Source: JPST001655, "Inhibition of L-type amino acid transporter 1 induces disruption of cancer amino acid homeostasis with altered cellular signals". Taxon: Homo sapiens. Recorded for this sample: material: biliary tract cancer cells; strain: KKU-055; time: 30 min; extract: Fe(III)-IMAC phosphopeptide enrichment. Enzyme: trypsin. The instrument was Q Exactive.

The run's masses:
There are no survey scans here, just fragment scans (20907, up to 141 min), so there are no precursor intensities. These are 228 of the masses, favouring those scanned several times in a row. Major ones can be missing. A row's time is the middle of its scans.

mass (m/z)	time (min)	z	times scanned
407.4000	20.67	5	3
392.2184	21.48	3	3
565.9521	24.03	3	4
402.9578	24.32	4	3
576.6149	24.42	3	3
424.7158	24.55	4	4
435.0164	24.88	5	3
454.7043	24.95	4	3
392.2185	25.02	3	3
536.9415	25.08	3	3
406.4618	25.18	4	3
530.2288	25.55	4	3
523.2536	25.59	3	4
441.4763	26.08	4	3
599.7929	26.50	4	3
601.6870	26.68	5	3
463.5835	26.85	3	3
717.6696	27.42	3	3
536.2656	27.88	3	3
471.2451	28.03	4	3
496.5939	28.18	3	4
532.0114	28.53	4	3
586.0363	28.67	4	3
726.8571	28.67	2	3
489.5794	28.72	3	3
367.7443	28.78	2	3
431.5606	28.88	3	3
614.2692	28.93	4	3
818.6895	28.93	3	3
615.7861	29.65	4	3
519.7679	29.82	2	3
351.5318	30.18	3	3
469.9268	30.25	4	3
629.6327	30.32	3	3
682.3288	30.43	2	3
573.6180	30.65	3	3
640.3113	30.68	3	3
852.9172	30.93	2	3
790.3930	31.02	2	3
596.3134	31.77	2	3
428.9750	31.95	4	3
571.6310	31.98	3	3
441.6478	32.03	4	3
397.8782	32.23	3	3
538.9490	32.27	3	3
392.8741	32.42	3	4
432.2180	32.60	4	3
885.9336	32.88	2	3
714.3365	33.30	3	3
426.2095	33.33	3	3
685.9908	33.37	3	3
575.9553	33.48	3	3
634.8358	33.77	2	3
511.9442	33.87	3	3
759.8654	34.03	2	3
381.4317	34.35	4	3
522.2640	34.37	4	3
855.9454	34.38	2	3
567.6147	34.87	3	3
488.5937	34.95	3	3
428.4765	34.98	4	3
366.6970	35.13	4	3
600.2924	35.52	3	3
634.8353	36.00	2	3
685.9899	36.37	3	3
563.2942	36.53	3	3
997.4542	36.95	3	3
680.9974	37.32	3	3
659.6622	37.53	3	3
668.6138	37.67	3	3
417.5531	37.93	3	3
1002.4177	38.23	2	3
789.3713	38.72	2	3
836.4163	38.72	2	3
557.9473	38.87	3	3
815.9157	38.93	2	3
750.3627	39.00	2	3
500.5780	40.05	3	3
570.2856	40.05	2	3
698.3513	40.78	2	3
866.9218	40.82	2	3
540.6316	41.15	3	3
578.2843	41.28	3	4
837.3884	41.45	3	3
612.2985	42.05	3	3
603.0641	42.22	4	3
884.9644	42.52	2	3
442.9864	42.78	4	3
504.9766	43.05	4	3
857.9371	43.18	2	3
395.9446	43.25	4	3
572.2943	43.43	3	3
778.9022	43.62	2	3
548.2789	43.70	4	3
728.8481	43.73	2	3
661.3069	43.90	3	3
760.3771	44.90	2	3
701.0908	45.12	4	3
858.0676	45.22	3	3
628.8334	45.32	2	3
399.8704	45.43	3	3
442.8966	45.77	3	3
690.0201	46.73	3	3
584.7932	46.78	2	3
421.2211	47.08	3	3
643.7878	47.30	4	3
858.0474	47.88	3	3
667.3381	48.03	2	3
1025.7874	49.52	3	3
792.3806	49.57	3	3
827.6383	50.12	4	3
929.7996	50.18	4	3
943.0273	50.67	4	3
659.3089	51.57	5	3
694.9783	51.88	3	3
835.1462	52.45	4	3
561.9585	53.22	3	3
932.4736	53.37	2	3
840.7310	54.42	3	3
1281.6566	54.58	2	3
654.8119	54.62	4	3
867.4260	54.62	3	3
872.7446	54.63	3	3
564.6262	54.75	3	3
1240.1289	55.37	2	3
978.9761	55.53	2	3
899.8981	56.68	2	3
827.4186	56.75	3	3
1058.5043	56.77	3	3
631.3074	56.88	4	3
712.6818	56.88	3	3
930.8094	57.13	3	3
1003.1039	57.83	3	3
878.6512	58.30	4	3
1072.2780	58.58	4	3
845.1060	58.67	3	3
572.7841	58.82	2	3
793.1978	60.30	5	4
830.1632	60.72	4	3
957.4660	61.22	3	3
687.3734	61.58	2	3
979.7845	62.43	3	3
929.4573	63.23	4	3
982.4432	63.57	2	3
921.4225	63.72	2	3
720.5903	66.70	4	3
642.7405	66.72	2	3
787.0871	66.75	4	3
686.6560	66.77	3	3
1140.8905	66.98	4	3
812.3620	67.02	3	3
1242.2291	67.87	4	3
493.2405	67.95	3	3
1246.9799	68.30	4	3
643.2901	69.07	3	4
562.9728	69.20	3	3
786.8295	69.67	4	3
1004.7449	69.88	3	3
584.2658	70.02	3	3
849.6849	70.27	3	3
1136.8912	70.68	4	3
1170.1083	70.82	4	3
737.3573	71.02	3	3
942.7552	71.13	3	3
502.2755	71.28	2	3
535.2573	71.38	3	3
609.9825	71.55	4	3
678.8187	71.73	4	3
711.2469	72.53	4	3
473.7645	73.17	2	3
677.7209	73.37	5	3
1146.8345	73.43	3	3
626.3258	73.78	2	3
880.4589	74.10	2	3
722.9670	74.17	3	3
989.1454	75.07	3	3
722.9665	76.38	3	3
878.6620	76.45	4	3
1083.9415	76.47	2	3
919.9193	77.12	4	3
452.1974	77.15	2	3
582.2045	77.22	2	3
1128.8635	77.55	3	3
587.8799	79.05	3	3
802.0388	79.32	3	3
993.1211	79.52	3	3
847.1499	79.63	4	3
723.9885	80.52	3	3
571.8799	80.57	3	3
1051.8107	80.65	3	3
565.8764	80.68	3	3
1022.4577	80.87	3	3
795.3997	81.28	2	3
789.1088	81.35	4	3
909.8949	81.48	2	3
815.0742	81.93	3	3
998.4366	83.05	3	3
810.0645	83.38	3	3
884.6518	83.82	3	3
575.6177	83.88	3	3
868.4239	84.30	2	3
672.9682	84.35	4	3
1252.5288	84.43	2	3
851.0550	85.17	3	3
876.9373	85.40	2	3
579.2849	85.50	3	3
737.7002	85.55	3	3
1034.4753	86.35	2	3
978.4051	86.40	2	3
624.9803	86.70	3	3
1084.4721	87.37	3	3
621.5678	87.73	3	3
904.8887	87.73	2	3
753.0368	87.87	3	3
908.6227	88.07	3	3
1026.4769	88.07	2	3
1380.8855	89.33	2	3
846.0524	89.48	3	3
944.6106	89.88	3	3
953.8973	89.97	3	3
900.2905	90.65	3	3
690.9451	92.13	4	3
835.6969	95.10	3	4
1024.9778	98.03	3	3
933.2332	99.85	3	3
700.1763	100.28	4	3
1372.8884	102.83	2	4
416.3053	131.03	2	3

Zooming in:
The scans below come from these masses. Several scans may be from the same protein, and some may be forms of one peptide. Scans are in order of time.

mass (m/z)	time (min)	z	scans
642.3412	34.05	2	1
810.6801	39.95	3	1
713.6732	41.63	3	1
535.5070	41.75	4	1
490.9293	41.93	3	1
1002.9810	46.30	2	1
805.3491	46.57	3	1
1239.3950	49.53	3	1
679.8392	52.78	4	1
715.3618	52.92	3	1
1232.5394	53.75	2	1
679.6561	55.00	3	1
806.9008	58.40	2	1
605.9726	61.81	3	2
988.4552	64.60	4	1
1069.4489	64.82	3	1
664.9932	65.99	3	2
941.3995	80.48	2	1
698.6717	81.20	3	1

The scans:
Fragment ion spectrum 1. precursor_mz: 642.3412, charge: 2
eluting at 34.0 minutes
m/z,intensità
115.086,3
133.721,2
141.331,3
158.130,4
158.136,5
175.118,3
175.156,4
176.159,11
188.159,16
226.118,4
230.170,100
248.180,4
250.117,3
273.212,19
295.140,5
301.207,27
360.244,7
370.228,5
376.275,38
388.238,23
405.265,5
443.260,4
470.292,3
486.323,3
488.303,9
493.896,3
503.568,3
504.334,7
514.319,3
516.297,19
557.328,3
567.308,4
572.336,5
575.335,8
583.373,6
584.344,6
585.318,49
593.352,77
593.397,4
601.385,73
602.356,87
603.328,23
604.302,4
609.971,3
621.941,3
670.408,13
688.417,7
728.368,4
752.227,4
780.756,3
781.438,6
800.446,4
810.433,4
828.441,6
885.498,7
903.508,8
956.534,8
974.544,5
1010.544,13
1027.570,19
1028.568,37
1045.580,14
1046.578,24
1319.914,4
Peak assignments:
m/z 376.275: y1 +K[+229.1629]
m/z 504.334: y2 +Q
m/z 601.385: y3 +P
m/z 301.207: b1 +[+229.1629]-A
m/z 388.238: b2 +S
m/z 516.297: b3 +Q
m/z 486.323: y2-H2O
m/z 583.373: y3-H2O
m/z 670.408: y4-H3PO4
m/z 885.498: y6-H3PO4
m/z 370.228: b2-H2O
m/z 585.318: b4-H3PO4
m/z 810.433: b6-H3PO4
m/z 273.212: a1
m/z 360.244: a2
m/z 488.303: a3
m/z 593.352: prec-H3PO4 2+
m/z 226.118: internal-PQ
m/z 230.170: intact tag
Match: [+229.1629]-ASQS[+79.9663]PQK[+229.1629]
Assignment confidence: confident
Source protein: DISP complex protein LRCH3 (LRCH3, Q96II8)

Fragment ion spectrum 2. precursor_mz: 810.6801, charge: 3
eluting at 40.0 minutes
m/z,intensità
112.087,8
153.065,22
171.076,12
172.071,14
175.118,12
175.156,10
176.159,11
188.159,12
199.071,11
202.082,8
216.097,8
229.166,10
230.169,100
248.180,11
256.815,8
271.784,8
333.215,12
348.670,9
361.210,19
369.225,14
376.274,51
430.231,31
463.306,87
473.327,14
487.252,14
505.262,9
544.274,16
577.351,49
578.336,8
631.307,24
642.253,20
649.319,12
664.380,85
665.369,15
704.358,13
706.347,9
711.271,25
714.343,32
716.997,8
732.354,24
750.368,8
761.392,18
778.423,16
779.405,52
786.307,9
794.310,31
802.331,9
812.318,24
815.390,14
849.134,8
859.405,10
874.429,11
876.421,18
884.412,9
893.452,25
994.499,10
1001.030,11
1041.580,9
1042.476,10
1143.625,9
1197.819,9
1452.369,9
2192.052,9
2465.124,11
Peak assignments:
m/z 376.274: y1 +K[+229.1629]
m/z 463.306: y2 +S
m/z 577.351: y3 +N
m/z 664.380: y4 +S
m/z 778.423: y5 +N
m/z 893.452: y6 +N[+0.9840]
m/z 994.499: y7 +T
m/z 361.210: b1 +[+229.1629]-M
m/z 505.262: b3 +SG
m/z 649.319: b5 +GS
m/z 750.368: b6 +T
m/z 761.392: y5-NH3
m/z 876.421: y6-NH3
m/z 430.231: b2-H2O
m/z 487.252: b3-H2O
m/z 544.274: b4-H2O
m/z 631.307: b5-H2O
m/z 732.354: b6-H2O
m/z 333.215: a1
m/z 172.071: internal-GN
m/z 202.082: internal-NS
m/z 216.097: internal-NT
m/z 230.169: intact tag
Match: [+229.1629]-MSGGSTM[+15.9949]S[+79.9663]SGGGNTN[+0.9840]NSNSK[+229.1629]
Assignment confidence: possible
Not ruled out: [+229.1629]-MSGGSTM[+15.9949]S[+79.9663]SGGGNTNN[+0.9840]SNSK[+229.1629], unlikely; [+229.1629]-MSGGSTM[+15.9949]S[+79.9663]SGGGNTNNSN[+0.9840]SK[+229.1629], unlikely
Source protein: LIM domain-binding protein 1 (LDB1, Q86U70)

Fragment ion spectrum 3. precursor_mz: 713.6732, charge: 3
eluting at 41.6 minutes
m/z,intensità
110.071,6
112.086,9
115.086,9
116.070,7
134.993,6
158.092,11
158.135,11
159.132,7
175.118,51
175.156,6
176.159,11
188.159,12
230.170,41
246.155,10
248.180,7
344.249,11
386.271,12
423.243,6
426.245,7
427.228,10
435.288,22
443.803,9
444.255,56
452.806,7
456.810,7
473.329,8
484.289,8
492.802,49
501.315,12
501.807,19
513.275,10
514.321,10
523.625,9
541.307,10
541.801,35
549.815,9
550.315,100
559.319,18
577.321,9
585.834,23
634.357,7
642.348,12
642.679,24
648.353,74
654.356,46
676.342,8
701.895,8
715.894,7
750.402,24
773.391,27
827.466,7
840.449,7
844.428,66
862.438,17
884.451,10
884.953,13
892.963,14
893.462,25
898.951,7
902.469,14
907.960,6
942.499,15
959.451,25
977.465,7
Peak assignments:
m/z 175.118: y1 +R
m/z 246.155: y2 +A
m/z 444.255: y4 +PT
m/z 386.271: b1 +[+229.1629]-R
m/z 158.092: y1-NH3
m/z 426.245: y4-H2O
m/z 427.228: y4-NH3
m/z 513.275: y5-H3PO4
m/z 676.342: y6-H3PO4
m/z 773.391: y7-H3PO4
m/z 844.428: y8-H3PO4
m/z 959.451: y9-H3PO4
m/z 435.288: b4-H3PO4 2+
m/z 492.802: b5-H3PO4 2+
m/z 550.315: b6-H3PO4 2+
m/z 585.834: b7-H3PO4 2+
m/z 634.357: b8-H3PO4 2+
m/z 715.894: b9-H3PO4 2+
m/z 112.086: immonium R-NH3
m/z 230.170: intact tag
Match: [+229.1629]-RK[+229.1629]GS[+79.9663]DDAPYS[+79.9663]PTAR
Assignment confidence: confident
Source protein: Lysine-specific demethylase PHF2 (PHF2, O75151)

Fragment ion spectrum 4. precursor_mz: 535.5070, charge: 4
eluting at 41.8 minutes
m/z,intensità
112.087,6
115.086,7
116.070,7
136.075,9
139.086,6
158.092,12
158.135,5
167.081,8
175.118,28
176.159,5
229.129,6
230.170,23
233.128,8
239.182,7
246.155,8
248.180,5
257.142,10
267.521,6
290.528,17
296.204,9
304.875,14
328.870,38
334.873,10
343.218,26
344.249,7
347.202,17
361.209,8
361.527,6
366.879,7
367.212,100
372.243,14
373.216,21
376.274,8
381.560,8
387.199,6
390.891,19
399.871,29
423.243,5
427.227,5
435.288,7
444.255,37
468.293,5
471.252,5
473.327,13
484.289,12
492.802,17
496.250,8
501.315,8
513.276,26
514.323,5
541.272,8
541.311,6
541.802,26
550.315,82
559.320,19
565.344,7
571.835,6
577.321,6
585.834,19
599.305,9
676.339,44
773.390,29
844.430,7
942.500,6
The same neutral mass as scan 3, in a different charge state and at about the same time. Recurring here: scan 3's y1, y2 and y4.
Peak assignments:
m/z 175.118: y1 +R
m/z 246.155: y2 +A
m/z 347.202: y3 +T
m/z 444.255: y4 +P
m/z 267.521: b3 3+ +[+229.1629]-RK[+229.1629]G
m/z 361.527: b5 3+ +S[+79.9663]D
m/z 599.305: b6 2+ +D
m/z 399.871: b6 3+
m/z 158.092: y1-NH3
m/z 229.129: y2-NH3
m/z 427.227: y4-NH3
m/z 513.276: y5-H3PO4
m/z 257.142: y5-H3PO4 2+
m/z 676.339: y6-H3PO4
m/z 773.390: y7-H3PO4
m/z 387.199: y7-H3PO4 2+
m/z 844.430: y8-H3PO4
m/z 435.288: b4-H3PO4 2+
m/z 492.802: b5-H3PO4 2+
m/z 550.315: b6-H3PO4 2+
m/z 585.834: b7-H3PO4 2+
m/z 112.087: immonium R-NH3
m/z 136.075: immonium Y
m/z 230.170: intact tag
Match: [+229.1629]-RK[+229.1629]GS[+79.9663]DDAPYS[+79.9663]PTAR
Assignment confidence: confident
Source protein: Lysine-specific demethylase PHF2 (PHF2, O75151)

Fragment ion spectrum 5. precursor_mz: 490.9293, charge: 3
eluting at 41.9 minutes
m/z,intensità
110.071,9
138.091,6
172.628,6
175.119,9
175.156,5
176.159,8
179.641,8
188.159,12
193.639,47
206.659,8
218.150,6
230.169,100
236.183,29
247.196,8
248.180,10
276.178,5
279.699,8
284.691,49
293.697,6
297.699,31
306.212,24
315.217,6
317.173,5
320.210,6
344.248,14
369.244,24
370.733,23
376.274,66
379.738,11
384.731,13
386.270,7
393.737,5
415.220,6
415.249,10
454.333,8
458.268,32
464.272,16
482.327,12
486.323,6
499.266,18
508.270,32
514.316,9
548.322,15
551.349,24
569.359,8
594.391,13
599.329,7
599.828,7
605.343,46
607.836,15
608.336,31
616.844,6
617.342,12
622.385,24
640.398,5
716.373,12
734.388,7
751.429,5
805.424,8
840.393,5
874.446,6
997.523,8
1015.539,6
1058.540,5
Peak assignments:
m/z 376.274: y1 +K[+229.1629]
m/z 548.322: y3 +GD
m/z 605.343: y4 +G
m/z 734.388: y5 +E
m/z 805.424: y6 +A
m/z 386.270: b1 +[+229.1629]-R
m/z 193.639: b1 2+
m/z 716.373: y5-H2O
m/z 874.446: y7-H3PO4
m/z 482.327: b2-NH3
m/z 284.691: b3-H3PO4 2+
m/z 320.210: b4-H3PO4 2+
m/z 384.731: b5-H3PO4 2+
m/z 997.523: b8-H3PO4
m/z 499.266: b8-H3PO4 2+
m/z 458.268: prec-H3PO4 3+
m/z 230.169: intact tag
Match: [+229.1629]-RLS[+79.9663]AEGGDK[+229.1629]
Assignment confidence: confident
Source protein: Zinc finger SWIM domain-containing protein 8 (ZSWIM8, A7E2V4)

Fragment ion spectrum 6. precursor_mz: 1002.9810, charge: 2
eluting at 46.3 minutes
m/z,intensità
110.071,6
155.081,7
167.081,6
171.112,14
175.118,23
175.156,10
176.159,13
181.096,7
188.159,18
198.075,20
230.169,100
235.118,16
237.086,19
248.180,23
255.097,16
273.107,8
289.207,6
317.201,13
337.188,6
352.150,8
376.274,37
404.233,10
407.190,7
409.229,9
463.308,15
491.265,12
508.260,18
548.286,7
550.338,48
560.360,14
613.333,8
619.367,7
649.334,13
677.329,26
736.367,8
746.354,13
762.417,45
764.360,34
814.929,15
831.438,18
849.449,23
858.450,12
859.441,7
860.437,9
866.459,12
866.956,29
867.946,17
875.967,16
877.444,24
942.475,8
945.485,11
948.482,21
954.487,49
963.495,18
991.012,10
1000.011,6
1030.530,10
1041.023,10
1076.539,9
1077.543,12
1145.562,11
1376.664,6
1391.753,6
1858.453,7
Peak assignments:
m/z 376.274: y1 +K[+229.1629]
m/z 463.308: y2 +S
m/z 550.338: y3 +S
m/z 762.417: y5 +PD
m/z 317.201: b1 +[+229.1629]-S
m/z 404.233: b2 +S
m/z 491.265: b3 +S
m/z 548.286: b4 +G
m/z 677.329: b5 +E
m/z 764.360: b6 +S
m/z 877.444: b7 +L
m/z 948.482: b8 +A
m/z 1076.539: b9 +Q
m/z 831.438: y6-H3PO4
m/z 1030.530: y8-H3PO4
m/z 746.354: b6-H2O
m/z 859.441: b7-H2O
m/z 1145.562: b10-H3PO4
m/z 289.207: a1
m/z 649.334: a5
m/z 736.367: a6
m/z 849.449: a7
m/z 230.169: intact tag
Match: [+229.1629]-SSSGESLAQS[+79.9663]PDSSK[+229.1629]
Assignment confidence: confident
Source protein: Isoform 3 of Serine-rich coiled-coil domain-containing protein 2 (CCSER2, Q9H7U1-3) (or a close relative)

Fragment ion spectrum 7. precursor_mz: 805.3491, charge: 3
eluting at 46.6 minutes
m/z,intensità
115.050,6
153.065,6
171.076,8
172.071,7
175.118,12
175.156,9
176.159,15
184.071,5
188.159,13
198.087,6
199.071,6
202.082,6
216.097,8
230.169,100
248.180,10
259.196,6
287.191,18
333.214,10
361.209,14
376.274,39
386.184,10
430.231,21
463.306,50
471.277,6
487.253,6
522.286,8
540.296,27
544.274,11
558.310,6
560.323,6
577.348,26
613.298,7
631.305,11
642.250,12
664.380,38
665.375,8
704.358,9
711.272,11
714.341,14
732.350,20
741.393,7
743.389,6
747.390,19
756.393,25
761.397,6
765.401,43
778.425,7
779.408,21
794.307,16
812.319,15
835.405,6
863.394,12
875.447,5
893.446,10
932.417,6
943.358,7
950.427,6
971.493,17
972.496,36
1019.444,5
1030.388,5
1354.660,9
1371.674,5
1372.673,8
Peak assignments:
m/z 376.274: y1 +K[+229.1629]
m/z 463.306: y2 +S
m/z 577.348: y3 +N
m/z 664.380: y4 +S
m/z 778.425: y5 +N
m/z 361.209: b1 +[+229.1629]-M
m/z 642.250: b4 +S[+79.9663]GG
m/z 560.323: y3-NH3
m/z 761.397: y5-NH3
m/z 875.447: y6-NH3
m/z 430.231: b2-H3PO4
m/z 487.253: b3-H3PO4
m/z 544.274: b4-H3PO4
m/z 631.305: b5-H3PO4
m/z 711.272: b5-H2O
m/z 732.350: b6-H3PO4
m/z 812.319: b6-H2O
m/z 863.394: b7-H3PO4
m/z 943.358: b7-H2O
m/z 950.427: b8-H3PO4
m/z 1030.388: b8-H2O
m/z 333.214: a1
m/z 172.071: internal-GGG
m/z 184.071: internal-GGS-H2O
m/z 202.082: internal-GGS
m/z 230.169: intact tag
Match: [+229.1629]-MS[+79.9663]GGSTMSSGGGNTNNSNSK[+229.1629] picked at isotope +1
Assignment confidence: confident
Source protein: LIM domain-binding protein 1 (LDB1, Q86U70)

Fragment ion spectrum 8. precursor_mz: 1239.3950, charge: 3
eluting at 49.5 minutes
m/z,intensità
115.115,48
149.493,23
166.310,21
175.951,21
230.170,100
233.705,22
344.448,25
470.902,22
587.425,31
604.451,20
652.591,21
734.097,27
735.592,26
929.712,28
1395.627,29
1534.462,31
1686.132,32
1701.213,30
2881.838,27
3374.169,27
Peak assignments: nothing assigned
Match: unassigned

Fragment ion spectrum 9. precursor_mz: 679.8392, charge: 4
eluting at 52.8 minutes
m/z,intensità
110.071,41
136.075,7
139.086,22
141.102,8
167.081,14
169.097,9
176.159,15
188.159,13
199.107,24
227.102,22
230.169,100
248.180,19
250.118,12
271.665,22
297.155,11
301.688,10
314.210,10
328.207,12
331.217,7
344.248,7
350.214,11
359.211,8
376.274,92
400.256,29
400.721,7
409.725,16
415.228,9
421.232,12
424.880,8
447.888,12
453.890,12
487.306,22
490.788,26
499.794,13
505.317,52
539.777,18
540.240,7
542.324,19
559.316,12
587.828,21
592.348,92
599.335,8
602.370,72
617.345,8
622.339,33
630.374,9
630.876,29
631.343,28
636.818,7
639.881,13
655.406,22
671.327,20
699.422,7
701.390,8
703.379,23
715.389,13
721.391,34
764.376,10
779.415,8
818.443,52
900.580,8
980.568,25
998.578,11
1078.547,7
Peak assignments:
m/z 376.274: y1 +K[+229.1629]
m/z 505.317: y2 +E
m/z 592.348: y3 +S
m/z 721.391: y4 +E
m/z 818.443: y5 +P
m/z 409.725: y5 2+
m/z 1078.547: b7
m/z 539.777: b7 2+
m/z 636.818: b9 2+ +HG
m/z 424.880: b9 3+
m/z 453.890: b10 3+ +S
m/z 764.376: b12 2+ +PA
m/z 487.306: y2-H2O
m/z 703.379: y4-H2O
m/z 400.721: y5-H2O 2+
m/z 542.324: b3-H3PO4
m/z 271.665: b3-H3PO4 2+
m/z 655.406: b4-H3PO4
m/z 328.207: b4-H3PO4 2+
m/z 980.568: b7-H3PO4
m/z 490.788: b7-H3PO4 2+
m/z 559.316: b8-H3PO4 2+
m/z 587.828: b9-H3PO4 2+
m/z 631.343: b10-H3PO4 2+
m/z 671.327: b10-H2O 2+
m/z 715.389: b12-H3PO4 2+
m/z 779.415: b13-H3PO4 2+
m/z 141.102: internal-PA-CO
m/z 169.097: internal-PA
m/z 199.107: internal-PE-CO
m/z 227.102: internal-PE
m/z 297.155: internal-PAQ
m/z 540.240: internal-PAQEN
m/z 110.071: immonium H
m/z 230.169: intact tag
Match: [+229.1629]-RSS[+79.9663]LPLDHGSPAQENPESEK[+229.1629]
Assignment confidence: likely
Not ruled out: [+229.1629]-RS[+79.9663]SLPLDHGSPAQENPESEK[+229.1629], unlikely
The doubt is over which residue is modified.
Source protein: DENN domain-containing protein 4C (DENND4C, Q5VZ89)

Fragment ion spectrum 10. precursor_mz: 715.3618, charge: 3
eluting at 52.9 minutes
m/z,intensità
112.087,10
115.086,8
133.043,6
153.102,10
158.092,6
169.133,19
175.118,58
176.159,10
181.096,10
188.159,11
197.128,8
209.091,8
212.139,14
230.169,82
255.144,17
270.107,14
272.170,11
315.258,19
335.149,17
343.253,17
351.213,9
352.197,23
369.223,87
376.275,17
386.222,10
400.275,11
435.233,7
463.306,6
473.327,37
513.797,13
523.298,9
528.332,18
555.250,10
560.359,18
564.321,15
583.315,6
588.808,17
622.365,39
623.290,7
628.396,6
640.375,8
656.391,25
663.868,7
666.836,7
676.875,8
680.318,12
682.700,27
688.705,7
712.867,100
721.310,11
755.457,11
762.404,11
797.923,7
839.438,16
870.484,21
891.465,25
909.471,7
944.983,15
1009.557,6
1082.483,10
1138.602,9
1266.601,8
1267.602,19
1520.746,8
Peak assignments:
m/z 175.118: y1 +R
m/z 272.170: y2 +P
m/z 369.223: y3 +P
m/z 343.253: b1 +[+229.1629]-I
m/z 400.275: b2 +G
m/z 528.332: b3 +Q
m/z 656.391: b4 +Q
m/z 755.457: b5 +V
m/z 870.484: b6 +D
m/z 513.797: b7 2+ +R
m/z 712.867: b11 2+
m/z 762.404: b12 2+ +V
m/z 797.923: b13 2+ +A
m/z 158.092: y1-NH3
m/z 255.144: y2-NH3
m/z 351.213: y3-H2O
m/z 352.197: y3-NH3
m/z 523.298: y5-H3PO4
m/z 622.365: y6-H3PO4
m/z 891.465: y9-H3PO4
m/z 588.808: y11-H3PO4 2+
m/z 1009.557: b7-NH3
m/z 1138.602: b8-NH3
m/z 839.438: b14-H3PO4 2+
m/z 315.258: a1
m/z 628.396: a4
m/z 682.700: prec-H3PO4 3+
m/z 270.107: internal-PGD
m/z 112.087: immonium R-NH3
m/z 230.169: intact tag
Match: [+229.1629]-IGQQVDREPGDVAT[+79.9663]PPR
Assignment confidence: confident
Source protein: Origin recognition complex subunit 6 (ORC6, Q9Y5N6)

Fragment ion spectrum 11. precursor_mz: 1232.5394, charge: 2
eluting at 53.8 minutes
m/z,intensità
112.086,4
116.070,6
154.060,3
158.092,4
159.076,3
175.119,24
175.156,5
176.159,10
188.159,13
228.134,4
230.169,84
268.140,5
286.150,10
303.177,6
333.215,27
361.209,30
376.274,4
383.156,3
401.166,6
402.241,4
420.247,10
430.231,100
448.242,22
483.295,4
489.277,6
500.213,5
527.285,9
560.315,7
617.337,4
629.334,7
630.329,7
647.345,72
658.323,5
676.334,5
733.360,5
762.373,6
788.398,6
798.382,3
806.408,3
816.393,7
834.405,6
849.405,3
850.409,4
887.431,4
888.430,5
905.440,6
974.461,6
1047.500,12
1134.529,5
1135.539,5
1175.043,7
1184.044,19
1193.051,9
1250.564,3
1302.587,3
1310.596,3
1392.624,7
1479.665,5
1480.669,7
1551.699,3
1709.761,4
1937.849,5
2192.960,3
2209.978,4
Peak assignments:
m/z 175.119: y1 +R
m/z 303.177: y2 +Q
m/z 402.241: y3 +V
m/z 489.277: y4 +S
m/z 560.315: y5 +A
m/z 647.345: y6 +S
m/z 762.373: y7 +D
m/z 849.405: y8 +S
m/z 1047.500: y10 +PT
m/z 1134.529: y11 +S
m/z 1392.624: y14 +GSN
m/z 361.209: b1 +[+229.1629]-M
m/z 448.242: b2 +S
m/z 676.334: b4 +PM
m/z 733.360: b5 +G
m/z 834.405: b6 +T
m/z 905.440: b7 +A
m/z 158.092: y1-NH3
m/z 286.150: y2-NH3
m/z 629.334: y6-H2O
m/z 430.231: b2-H2O
m/z 527.285: b3-H2O
m/z 658.323: b4-H2O
m/z 816.393: b6-H2O
m/z 887.431: b7-H2O
m/z 974.461: b8-H3PO4
m/z 333.215: a1
m/z 420.247: a2
m/z 806.408: a6
m/z 159.076: internal-GT
m/z 228.134: internal-VQ
m/z 401.166: internal-PTSD
m/z 112.086: immonium R-NH3
m/z 230.169: intact tag
m/z 1135.539: y11 isotope
Match: [+229.1629]-MSPMGTAS[+79.9663]GSNSPTSDSASVQR
Assignment confidence: probable
Not ruled out: [+229.1629]-MSPMGTASGSNS[+79.9663]PTSDSASVQR, unlikely
The doubt is over which residue is modified.
Source protein: AN1-type zinc finger protein 5 (ZFAND5, O76080)

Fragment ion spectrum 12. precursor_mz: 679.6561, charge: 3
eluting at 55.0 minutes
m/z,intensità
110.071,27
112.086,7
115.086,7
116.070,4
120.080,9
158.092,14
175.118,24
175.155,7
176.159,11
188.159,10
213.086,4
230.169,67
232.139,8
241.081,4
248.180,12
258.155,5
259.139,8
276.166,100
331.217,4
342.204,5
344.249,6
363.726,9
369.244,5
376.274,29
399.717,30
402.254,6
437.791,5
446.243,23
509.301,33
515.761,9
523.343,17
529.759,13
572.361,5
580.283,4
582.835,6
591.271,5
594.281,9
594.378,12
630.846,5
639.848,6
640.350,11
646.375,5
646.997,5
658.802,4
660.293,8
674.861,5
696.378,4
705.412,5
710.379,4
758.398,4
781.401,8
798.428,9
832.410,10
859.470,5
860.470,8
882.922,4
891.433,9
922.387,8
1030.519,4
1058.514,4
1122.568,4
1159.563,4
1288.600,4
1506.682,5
Peak assignments:
m/z 175.118: y1 +R
m/z 276.166: y2 +T
m/z 591.271: y5 +AED
m/z 331.217: b1 +[+229.1629]-T
m/z 446.243: b2 +D
m/z 402.254: b3 2+ +K[+229.1629]
m/z 509.301: b5 2+ +VD
m/z 582.835: b6 2+ +F
m/z 640.350: b7 2+ +D
m/z 158.092: y1-NH3
m/z 258.155: y2-H2O
m/z 259.139: y2-NH3
m/z 660.293: y6-H3PO4
m/z 922.387: y8-H3PO4
m/z 674.861: b8-H3PO4 2+
m/z 710.379: b9-H3PO4 2+
m/z 832.410: b11-H3PO4 2+
m/z 646.997: prec-H3PO4 3+
m/z 572.361: internal-DK[+229.1629]V
m/z 112.086: immonium R-NH3
m/z 120.080: immonium F
m/z 230.169: intact tag
Match: [+229.1629]-TDK[+229.1629]VDFDS[+79.9663]AEDTR
Assignment confidence: confident
Source protein: DENN domain-containing protein 4C (DENND4C, Q5VZ89)

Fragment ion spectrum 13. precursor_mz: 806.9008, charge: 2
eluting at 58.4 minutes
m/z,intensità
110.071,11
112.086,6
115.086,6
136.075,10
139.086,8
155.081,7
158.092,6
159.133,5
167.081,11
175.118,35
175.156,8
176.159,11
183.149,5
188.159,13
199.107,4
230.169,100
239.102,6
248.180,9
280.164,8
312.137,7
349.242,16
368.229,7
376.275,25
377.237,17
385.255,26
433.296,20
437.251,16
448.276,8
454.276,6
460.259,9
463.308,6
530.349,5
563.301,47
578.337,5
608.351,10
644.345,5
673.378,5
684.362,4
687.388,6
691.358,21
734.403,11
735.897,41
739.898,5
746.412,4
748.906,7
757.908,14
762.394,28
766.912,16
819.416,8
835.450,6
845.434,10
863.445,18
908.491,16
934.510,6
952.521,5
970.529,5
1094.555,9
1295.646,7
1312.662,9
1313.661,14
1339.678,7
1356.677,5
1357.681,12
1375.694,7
Peak assignments:
m/z 175.118: y1 +R
m/z 385.255: y3 +PI
m/z 377.237: b1 +[+229.1629]-F
m/z 448.276: b2 +A
m/z 563.301: b3 +D
m/z 691.358: b4 +Q
m/z 762.394: b5 +A
m/z 863.445: b6 +T
m/z 158.092: y1-NH3
m/z 368.229: y3-NH3
m/z 454.276: y4-H3PO4
m/z 952.521: y9-H3PO4
m/z 845.434: b6-H2O
m/z 349.242: a1
m/z 734.403: a5
m/z 835.450: a6
m/z 757.908: prec-H3PO4 2+
m/z 112.086: immonium R-NH3
m/z 230.169: intact tag
Match: [+229.1629]-FADQATPTS[+79.9663]PIR
Assignment confidence: probable
Source protein: Filamin-A (FLNA, P21333)

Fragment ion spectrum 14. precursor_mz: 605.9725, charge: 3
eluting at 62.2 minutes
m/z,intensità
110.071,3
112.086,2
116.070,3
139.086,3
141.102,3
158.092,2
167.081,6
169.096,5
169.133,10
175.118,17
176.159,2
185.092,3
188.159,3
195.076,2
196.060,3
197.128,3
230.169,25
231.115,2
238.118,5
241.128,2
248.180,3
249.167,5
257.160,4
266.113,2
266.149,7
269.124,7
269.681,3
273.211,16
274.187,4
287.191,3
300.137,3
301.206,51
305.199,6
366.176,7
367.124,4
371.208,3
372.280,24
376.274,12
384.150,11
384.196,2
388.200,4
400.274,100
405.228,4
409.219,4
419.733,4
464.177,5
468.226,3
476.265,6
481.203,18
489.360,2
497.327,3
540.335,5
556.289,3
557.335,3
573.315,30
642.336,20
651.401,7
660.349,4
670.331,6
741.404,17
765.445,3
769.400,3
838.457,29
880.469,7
Peak assignments:
m/z 175.118: y1 +R
m/z 274.187: y2 +V
m/z 405.228: y3 +M
m/z 476.265: y4 +A
m/z 573.315: y5 +P
m/z 301.206: b1 +[+229.1629]-A
m/z 400.274: b2 +V
m/z 497.327: b3 +P
m/z 651.401: b5 +PG
m/z 765.445: b6 +N
m/z 880.469: b7 +D
m/z 158.092: y1-NH3
m/z 257.160: y2-NH3
m/z 388.200: y3-NH3
m/z 556.289: y5-NH3
m/z 642.336: y6-H3PO4
m/z 741.404: y7-H3PO4
m/z 371.208: y7-H3PO4 2+
m/z 838.457: y8-H3PO4
m/z 419.733: y8-H3PO4 2+
m/z 273.211: a1
m/z 372.280: a2
m/z 141.102: internal-PA-CO
m/z 169.096: internal-PA
m/z 169.133: internal-VP-CO
m/z 197.128: internal-VP
m/z 231.115: internal-MV
m/z 269.124: internal-PGN
m/z 300.137: internal-PAM
m/z 366.176: internal-PPGN
m/z 384.150: internal-PGND
m/z 481.203: internal-PPGND
m/z 112.086: immonium R-NH3
m/z 230.169: intact tag
Match: [+229.1629]-AVPPGNDPVS[+79.9663]PAMVR
Assignment confidence: confident
Source protein: Ubiquitin carboxyl-terminal hydrolase 19 (USP19, O94966)

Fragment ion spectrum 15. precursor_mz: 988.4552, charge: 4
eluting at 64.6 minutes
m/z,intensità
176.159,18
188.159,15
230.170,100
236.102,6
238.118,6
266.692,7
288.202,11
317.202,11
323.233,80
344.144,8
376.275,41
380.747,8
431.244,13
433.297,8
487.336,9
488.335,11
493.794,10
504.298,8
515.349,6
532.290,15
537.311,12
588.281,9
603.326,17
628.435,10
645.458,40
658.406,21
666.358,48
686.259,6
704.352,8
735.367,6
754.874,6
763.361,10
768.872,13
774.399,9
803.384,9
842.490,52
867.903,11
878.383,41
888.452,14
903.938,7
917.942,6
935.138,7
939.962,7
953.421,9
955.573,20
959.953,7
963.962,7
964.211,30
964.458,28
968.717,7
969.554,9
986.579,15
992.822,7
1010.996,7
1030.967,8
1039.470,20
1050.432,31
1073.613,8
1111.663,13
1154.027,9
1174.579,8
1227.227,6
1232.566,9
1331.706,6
Peak assignments:
m/z 376.275: y1 +K[+229.1629]
m/z 266.692: y2 2+ +R
m/z 645.458: y3 +L
m/z 323.233: y3 2+
m/z 380.747: y4 2+ +D
m/z 986.579: y6 +PE
m/z 493.794: y6 2+
m/z 1073.613: y7 +S
m/z 537.311: y7 2+
m/z 1331.706: y10 +SGN
m/z 666.358: y10 2+
m/z 774.399: y12 2+ +TD
m/z 888.452: y14 2+ +VE
m/z 317.202: b1 +[+229.1629]-S
m/z 431.244: b2 +N
m/z 532.290: b3 +T
m/z 603.326: b4 +A
m/z 763.361: b5 +C[+57.0215]
m/z 878.383: b6 +D
m/z 1050.432: b8 +GD
m/z 704.352: b9 2+ +K[+229.1629]
m/z 768.872: b10 2+ +E
m/z 515.349: y2-NH3
m/z 628.435: y3-NH3
m/z 969.554: y6-NH3
m/z 803.384: b11-H3PO4 2+
m/z 867.903: b12-H3PO4 2+
m/z 1039.470: b15-H3PO4 2+
m/z 504.298: a3
m/z 735.367: a5
m/z 963.962: prec-H3PO4 4+
m/z 344.144: internal-VED
m/z 230.170: intact tag
m/z 964.211: prec-H3PO4 4+ isotope
m/z 964.458: prec-H3PO4 4+ 2nd isotope
Match: [+229.1629]-SNTAC[+57.0215]DGDK[+229.1629]ES[+79.9663]EVEDVETDSGNSPEDLRK[+229.1629]
Assignment confidence: confident
Source protein: Mesoderm induction early response protein 3 (MIER3, Q7Z3K6)

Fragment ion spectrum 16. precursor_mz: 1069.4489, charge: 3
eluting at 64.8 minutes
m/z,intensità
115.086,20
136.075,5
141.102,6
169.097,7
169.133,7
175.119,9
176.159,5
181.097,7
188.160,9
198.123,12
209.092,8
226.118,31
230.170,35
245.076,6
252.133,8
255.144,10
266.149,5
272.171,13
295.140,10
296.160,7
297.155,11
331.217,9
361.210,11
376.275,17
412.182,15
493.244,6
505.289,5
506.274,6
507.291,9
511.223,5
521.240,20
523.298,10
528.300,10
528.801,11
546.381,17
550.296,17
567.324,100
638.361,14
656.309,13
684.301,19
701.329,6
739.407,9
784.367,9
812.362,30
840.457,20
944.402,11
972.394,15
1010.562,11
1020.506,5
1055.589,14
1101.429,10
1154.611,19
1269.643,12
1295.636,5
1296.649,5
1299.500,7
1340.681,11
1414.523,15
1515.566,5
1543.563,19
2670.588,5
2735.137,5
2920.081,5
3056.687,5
Peak assignments:
m/z 175.119: y1 +R
m/z 272.171: y2 +P
m/z 567.324: y5 +PPT
m/z 638.361: y6 +A
m/z 739.407: y7 +T
m/z 840.457: y8 +T
m/z 1010.562: y10 +GL
m/z 1154.611: y12 +GS
m/z 1269.643: y13 +D
m/z 1340.681: y14 +A
m/z 361.210: b1 +[+229.1629]-M
m/z 521.240: b2 +C[+57.0215]
m/z 684.301: b3 +Y
m/z 812.362: b4 +Q
m/z 972.394: b5 +C[+57.0215]
m/z 1101.429: b6 +E
m/z 255.144: y2-NH3
m/z 550.296: y5-NH3
m/z 1299.500: b8-H3PO4
m/z 1414.523: b9-H3PO4
m/z 1543.563: b10-H3PO4
m/z 493.244: a2
m/z 656.309: a3
m/z 784.367: a4
m/z 944.402: a5
m/z 141.102: internal-AP-CO
m/z 169.097: internal-AP
m/z 198.123: internal-PQ-CO
m/z 226.118: internal-PQ
m/z 245.076: internal-ED
m/z 266.149: internal-APP
m/z 296.160: internal-PPT
m/z 297.155: internal-PQA
m/z 412.182: internal-PQAD
m/z 136.075: immonium Y
m/z 230.170: intact tag
Match: [+229.1629]-MC[+57.0215]YQC[+57.0215]ES[+79.9663]EDEPQADGSGLTTAPPTPR
Assignment confidence: confident
Source protein: Vezatin (VEZT, Q9HBM0)

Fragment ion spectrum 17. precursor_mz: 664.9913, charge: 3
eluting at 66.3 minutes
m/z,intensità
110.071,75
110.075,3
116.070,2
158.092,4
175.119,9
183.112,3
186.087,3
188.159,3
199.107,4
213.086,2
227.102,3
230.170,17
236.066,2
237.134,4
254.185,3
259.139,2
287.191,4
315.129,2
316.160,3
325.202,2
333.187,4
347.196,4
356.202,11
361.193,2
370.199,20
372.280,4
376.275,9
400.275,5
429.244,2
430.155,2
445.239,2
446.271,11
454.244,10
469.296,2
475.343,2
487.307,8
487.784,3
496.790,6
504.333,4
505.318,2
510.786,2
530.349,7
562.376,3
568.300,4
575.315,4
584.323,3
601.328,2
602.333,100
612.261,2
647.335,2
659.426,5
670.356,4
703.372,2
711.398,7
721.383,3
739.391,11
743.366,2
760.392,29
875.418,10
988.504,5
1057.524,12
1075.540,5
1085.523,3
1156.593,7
Peak assignments:
m/z 175.119: y1 +R
m/z 333.187: y3 +GT
m/z 446.271: y4 +L
m/z 575.315: y5 +E
m/z 703.372: y6 +Q
m/z 760.392: y7 +G
m/z 875.418: y8 +D
m/z 988.504: y9 +L
m/z 287.191: b1 +[+229.1629]-G
m/z 400.275: b2 +L
m/z 487.307: b3 +S
m/z 602.333: b4 +D
m/z 739.391: b5 +H
m/z 370.199: b5 2+
m/z 158.092: y1-NH3
m/z 259.139: y2-NH3
m/z 316.160: y3-NH3
m/z 429.244: y4-NH3
m/z 743.366: y7-NH3
m/z 1057.524: y10-H3PO4
m/z 1156.593: y11-H3PO4
m/z 647.335: y12-H3PO4 2+
m/z 469.296: b3-H2O
m/z 584.323: b4-H2O
m/z 721.383: b5-H2O
m/z 361.193: b5-H2O 2+
m/z 454.244: b7-H3PO4 2+
m/z 510.786: b8-H3PO4 2+
m/z 568.300: b9-H3PO4 2+
m/z 372.280: a2
m/z 711.398: a5
m/z 186.087: internal-GQ
m/z 237.134: internal-HV
m/z 315.129: internal-GQE
m/z 430.155: internal-DGQE
m/z 110.071: immonium H
m/z 230.170: intact tag
Match: [+229.1629]-GLSDHVS[+79.9663]LDGQELGTR
Assignment confidence: confident
Source protein: SH3 domain-binding protein 5-like (SH3BP5L, Q7L8J4)

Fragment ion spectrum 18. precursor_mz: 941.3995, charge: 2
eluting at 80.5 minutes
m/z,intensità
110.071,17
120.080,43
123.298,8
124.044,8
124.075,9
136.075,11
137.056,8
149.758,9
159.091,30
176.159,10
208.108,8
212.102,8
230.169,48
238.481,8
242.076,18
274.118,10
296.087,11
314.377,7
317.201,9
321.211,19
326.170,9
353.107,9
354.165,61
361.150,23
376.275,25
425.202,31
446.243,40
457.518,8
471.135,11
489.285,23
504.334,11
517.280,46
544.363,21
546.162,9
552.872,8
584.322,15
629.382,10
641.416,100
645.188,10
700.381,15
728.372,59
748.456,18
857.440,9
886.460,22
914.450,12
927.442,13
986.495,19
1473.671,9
Peak assignments:
m/z 317.201: b1 +[+229.1629]-S
m/z 446.243: b2 +E
m/z 517.280: b3 +A
m/z 728.372: b5 +PN
m/z 914.450: b6 +W
m/z 1473.671: b12
m/z 489.285: a3
m/z 700.381: a5
m/z 886.460: a6
m/z 120.080: immonium F
m/z 136.075: immonium Y
m/z 159.091: immonium W
m/z 230.169: intact tag
Match: [+229.1629]-SEAPNWATQDSGFY[+79.9663]
Assignment confidence: probable
Source protein: Eukaryotic translation initiation factor 3 subunit E (EIF3E, P60228)

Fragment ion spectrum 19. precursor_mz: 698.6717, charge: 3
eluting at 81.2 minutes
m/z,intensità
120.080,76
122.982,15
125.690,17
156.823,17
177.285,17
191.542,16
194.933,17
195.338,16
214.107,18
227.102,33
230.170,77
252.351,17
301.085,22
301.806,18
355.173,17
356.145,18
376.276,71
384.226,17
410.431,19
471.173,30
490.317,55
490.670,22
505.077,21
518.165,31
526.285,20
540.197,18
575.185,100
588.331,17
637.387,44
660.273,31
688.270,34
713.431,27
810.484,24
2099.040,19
Peak assignments: nothing assigned
Match: unidentified

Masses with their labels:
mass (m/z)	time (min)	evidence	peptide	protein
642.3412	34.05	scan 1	[+229.1629]-ASQS[+79.9663]PQK[+229.1629]	LRCH3
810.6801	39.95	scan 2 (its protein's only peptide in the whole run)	[+229.1629]-MSGGSTM[+15.9949]S[+79.9663]SGGGNTN[+0.9840]NSNSK[+229.1629] (uncertain)	LDB1 (rests on one peptide)
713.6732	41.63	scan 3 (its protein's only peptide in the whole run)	[+229.1629]-RK[+229.1629]GS[+79.9663]DDAPYS[+79.9663]PTAR	PHF2 (rests on one peptide)
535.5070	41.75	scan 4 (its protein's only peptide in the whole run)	[+229.1629]-RK[+229.1629]GS[+79.9663]DDAPYS[+79.9663]PTAR	PHF2 (rests on one peptide)
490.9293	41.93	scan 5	[+229.1629]-RLS[+79.9663]AEGGDK[+229.1629]	ZSWIM8
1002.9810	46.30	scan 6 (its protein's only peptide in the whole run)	[+229.1629]-SSSGESLAQS[+79.9663]PDSSK[+229.1629]	CCSER2 (or a close relative) (rests on one peptide)
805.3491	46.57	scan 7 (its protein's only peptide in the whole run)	[+229.1629]-MS[+79.9663]GGSTMSSGGGNTNNSNSK[+229.1629] picked at isotope +1	LDB1 (rests on one peptide)
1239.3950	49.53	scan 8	unknown	-
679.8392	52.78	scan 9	[+229.1629]-RSS[+79.9663]LPLDHGSPAQENPESEK[+229.1629] (site uncertain)	DENND4C
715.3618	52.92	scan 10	[+229.1629]-IGQQVDREPGDVAT[+79.9663]PPR	ORC6
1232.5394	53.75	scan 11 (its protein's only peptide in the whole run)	[+229.1629]-MSPMGTAS[+79.9663]GSNSPTSDSASVQR (site uncertain)	ZFAND5 (rests on one peptide)
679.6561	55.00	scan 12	[+229.1629]-TDK[+229.1629]VDFDS[+79.9663]AEDTR	DENND4C
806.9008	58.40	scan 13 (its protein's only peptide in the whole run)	[+229.1629]-FADQATPTS[+79.9663]PIR	FLNA (rests on one peptide)
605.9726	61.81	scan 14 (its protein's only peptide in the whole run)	[+229.1629]-AVPPGNDPVS[+79.9663]PAMVR	USP19 (rests on one peptide)
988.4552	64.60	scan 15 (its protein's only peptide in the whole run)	[+229.1629]-SNTAC[+57.0215]DGDK[+229.1629]ES[+79.9663]EVEDVETDSGNSPEDLRK[+229.1629]	MIER3 (rests on one peptide)
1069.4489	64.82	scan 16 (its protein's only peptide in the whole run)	[+229.1629]-MC[+57.0215]YQC[+57.0215]ES[+79.9663]EDEPQADGSGLTTAPPTPR	VEZT (rests on one peptide)
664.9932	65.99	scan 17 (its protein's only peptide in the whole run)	[+229.1629]-GLSDHVS[+79.9663]LDGQELGTR	SH3BP5L (rests on one peptide)
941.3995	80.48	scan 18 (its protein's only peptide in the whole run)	[+229.1629]-SEAPNWATQDSGFY[+79.9663]	EIF3E (rests on one peptide)
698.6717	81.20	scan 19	unknown	-

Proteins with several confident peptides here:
- Scans 9 and 12: 2 peptides of DENN domain-containing protein 4C (DENND4C, Q5VZ89). These scans cover residues 661-673 and 1276-1295 of its 1909 residues.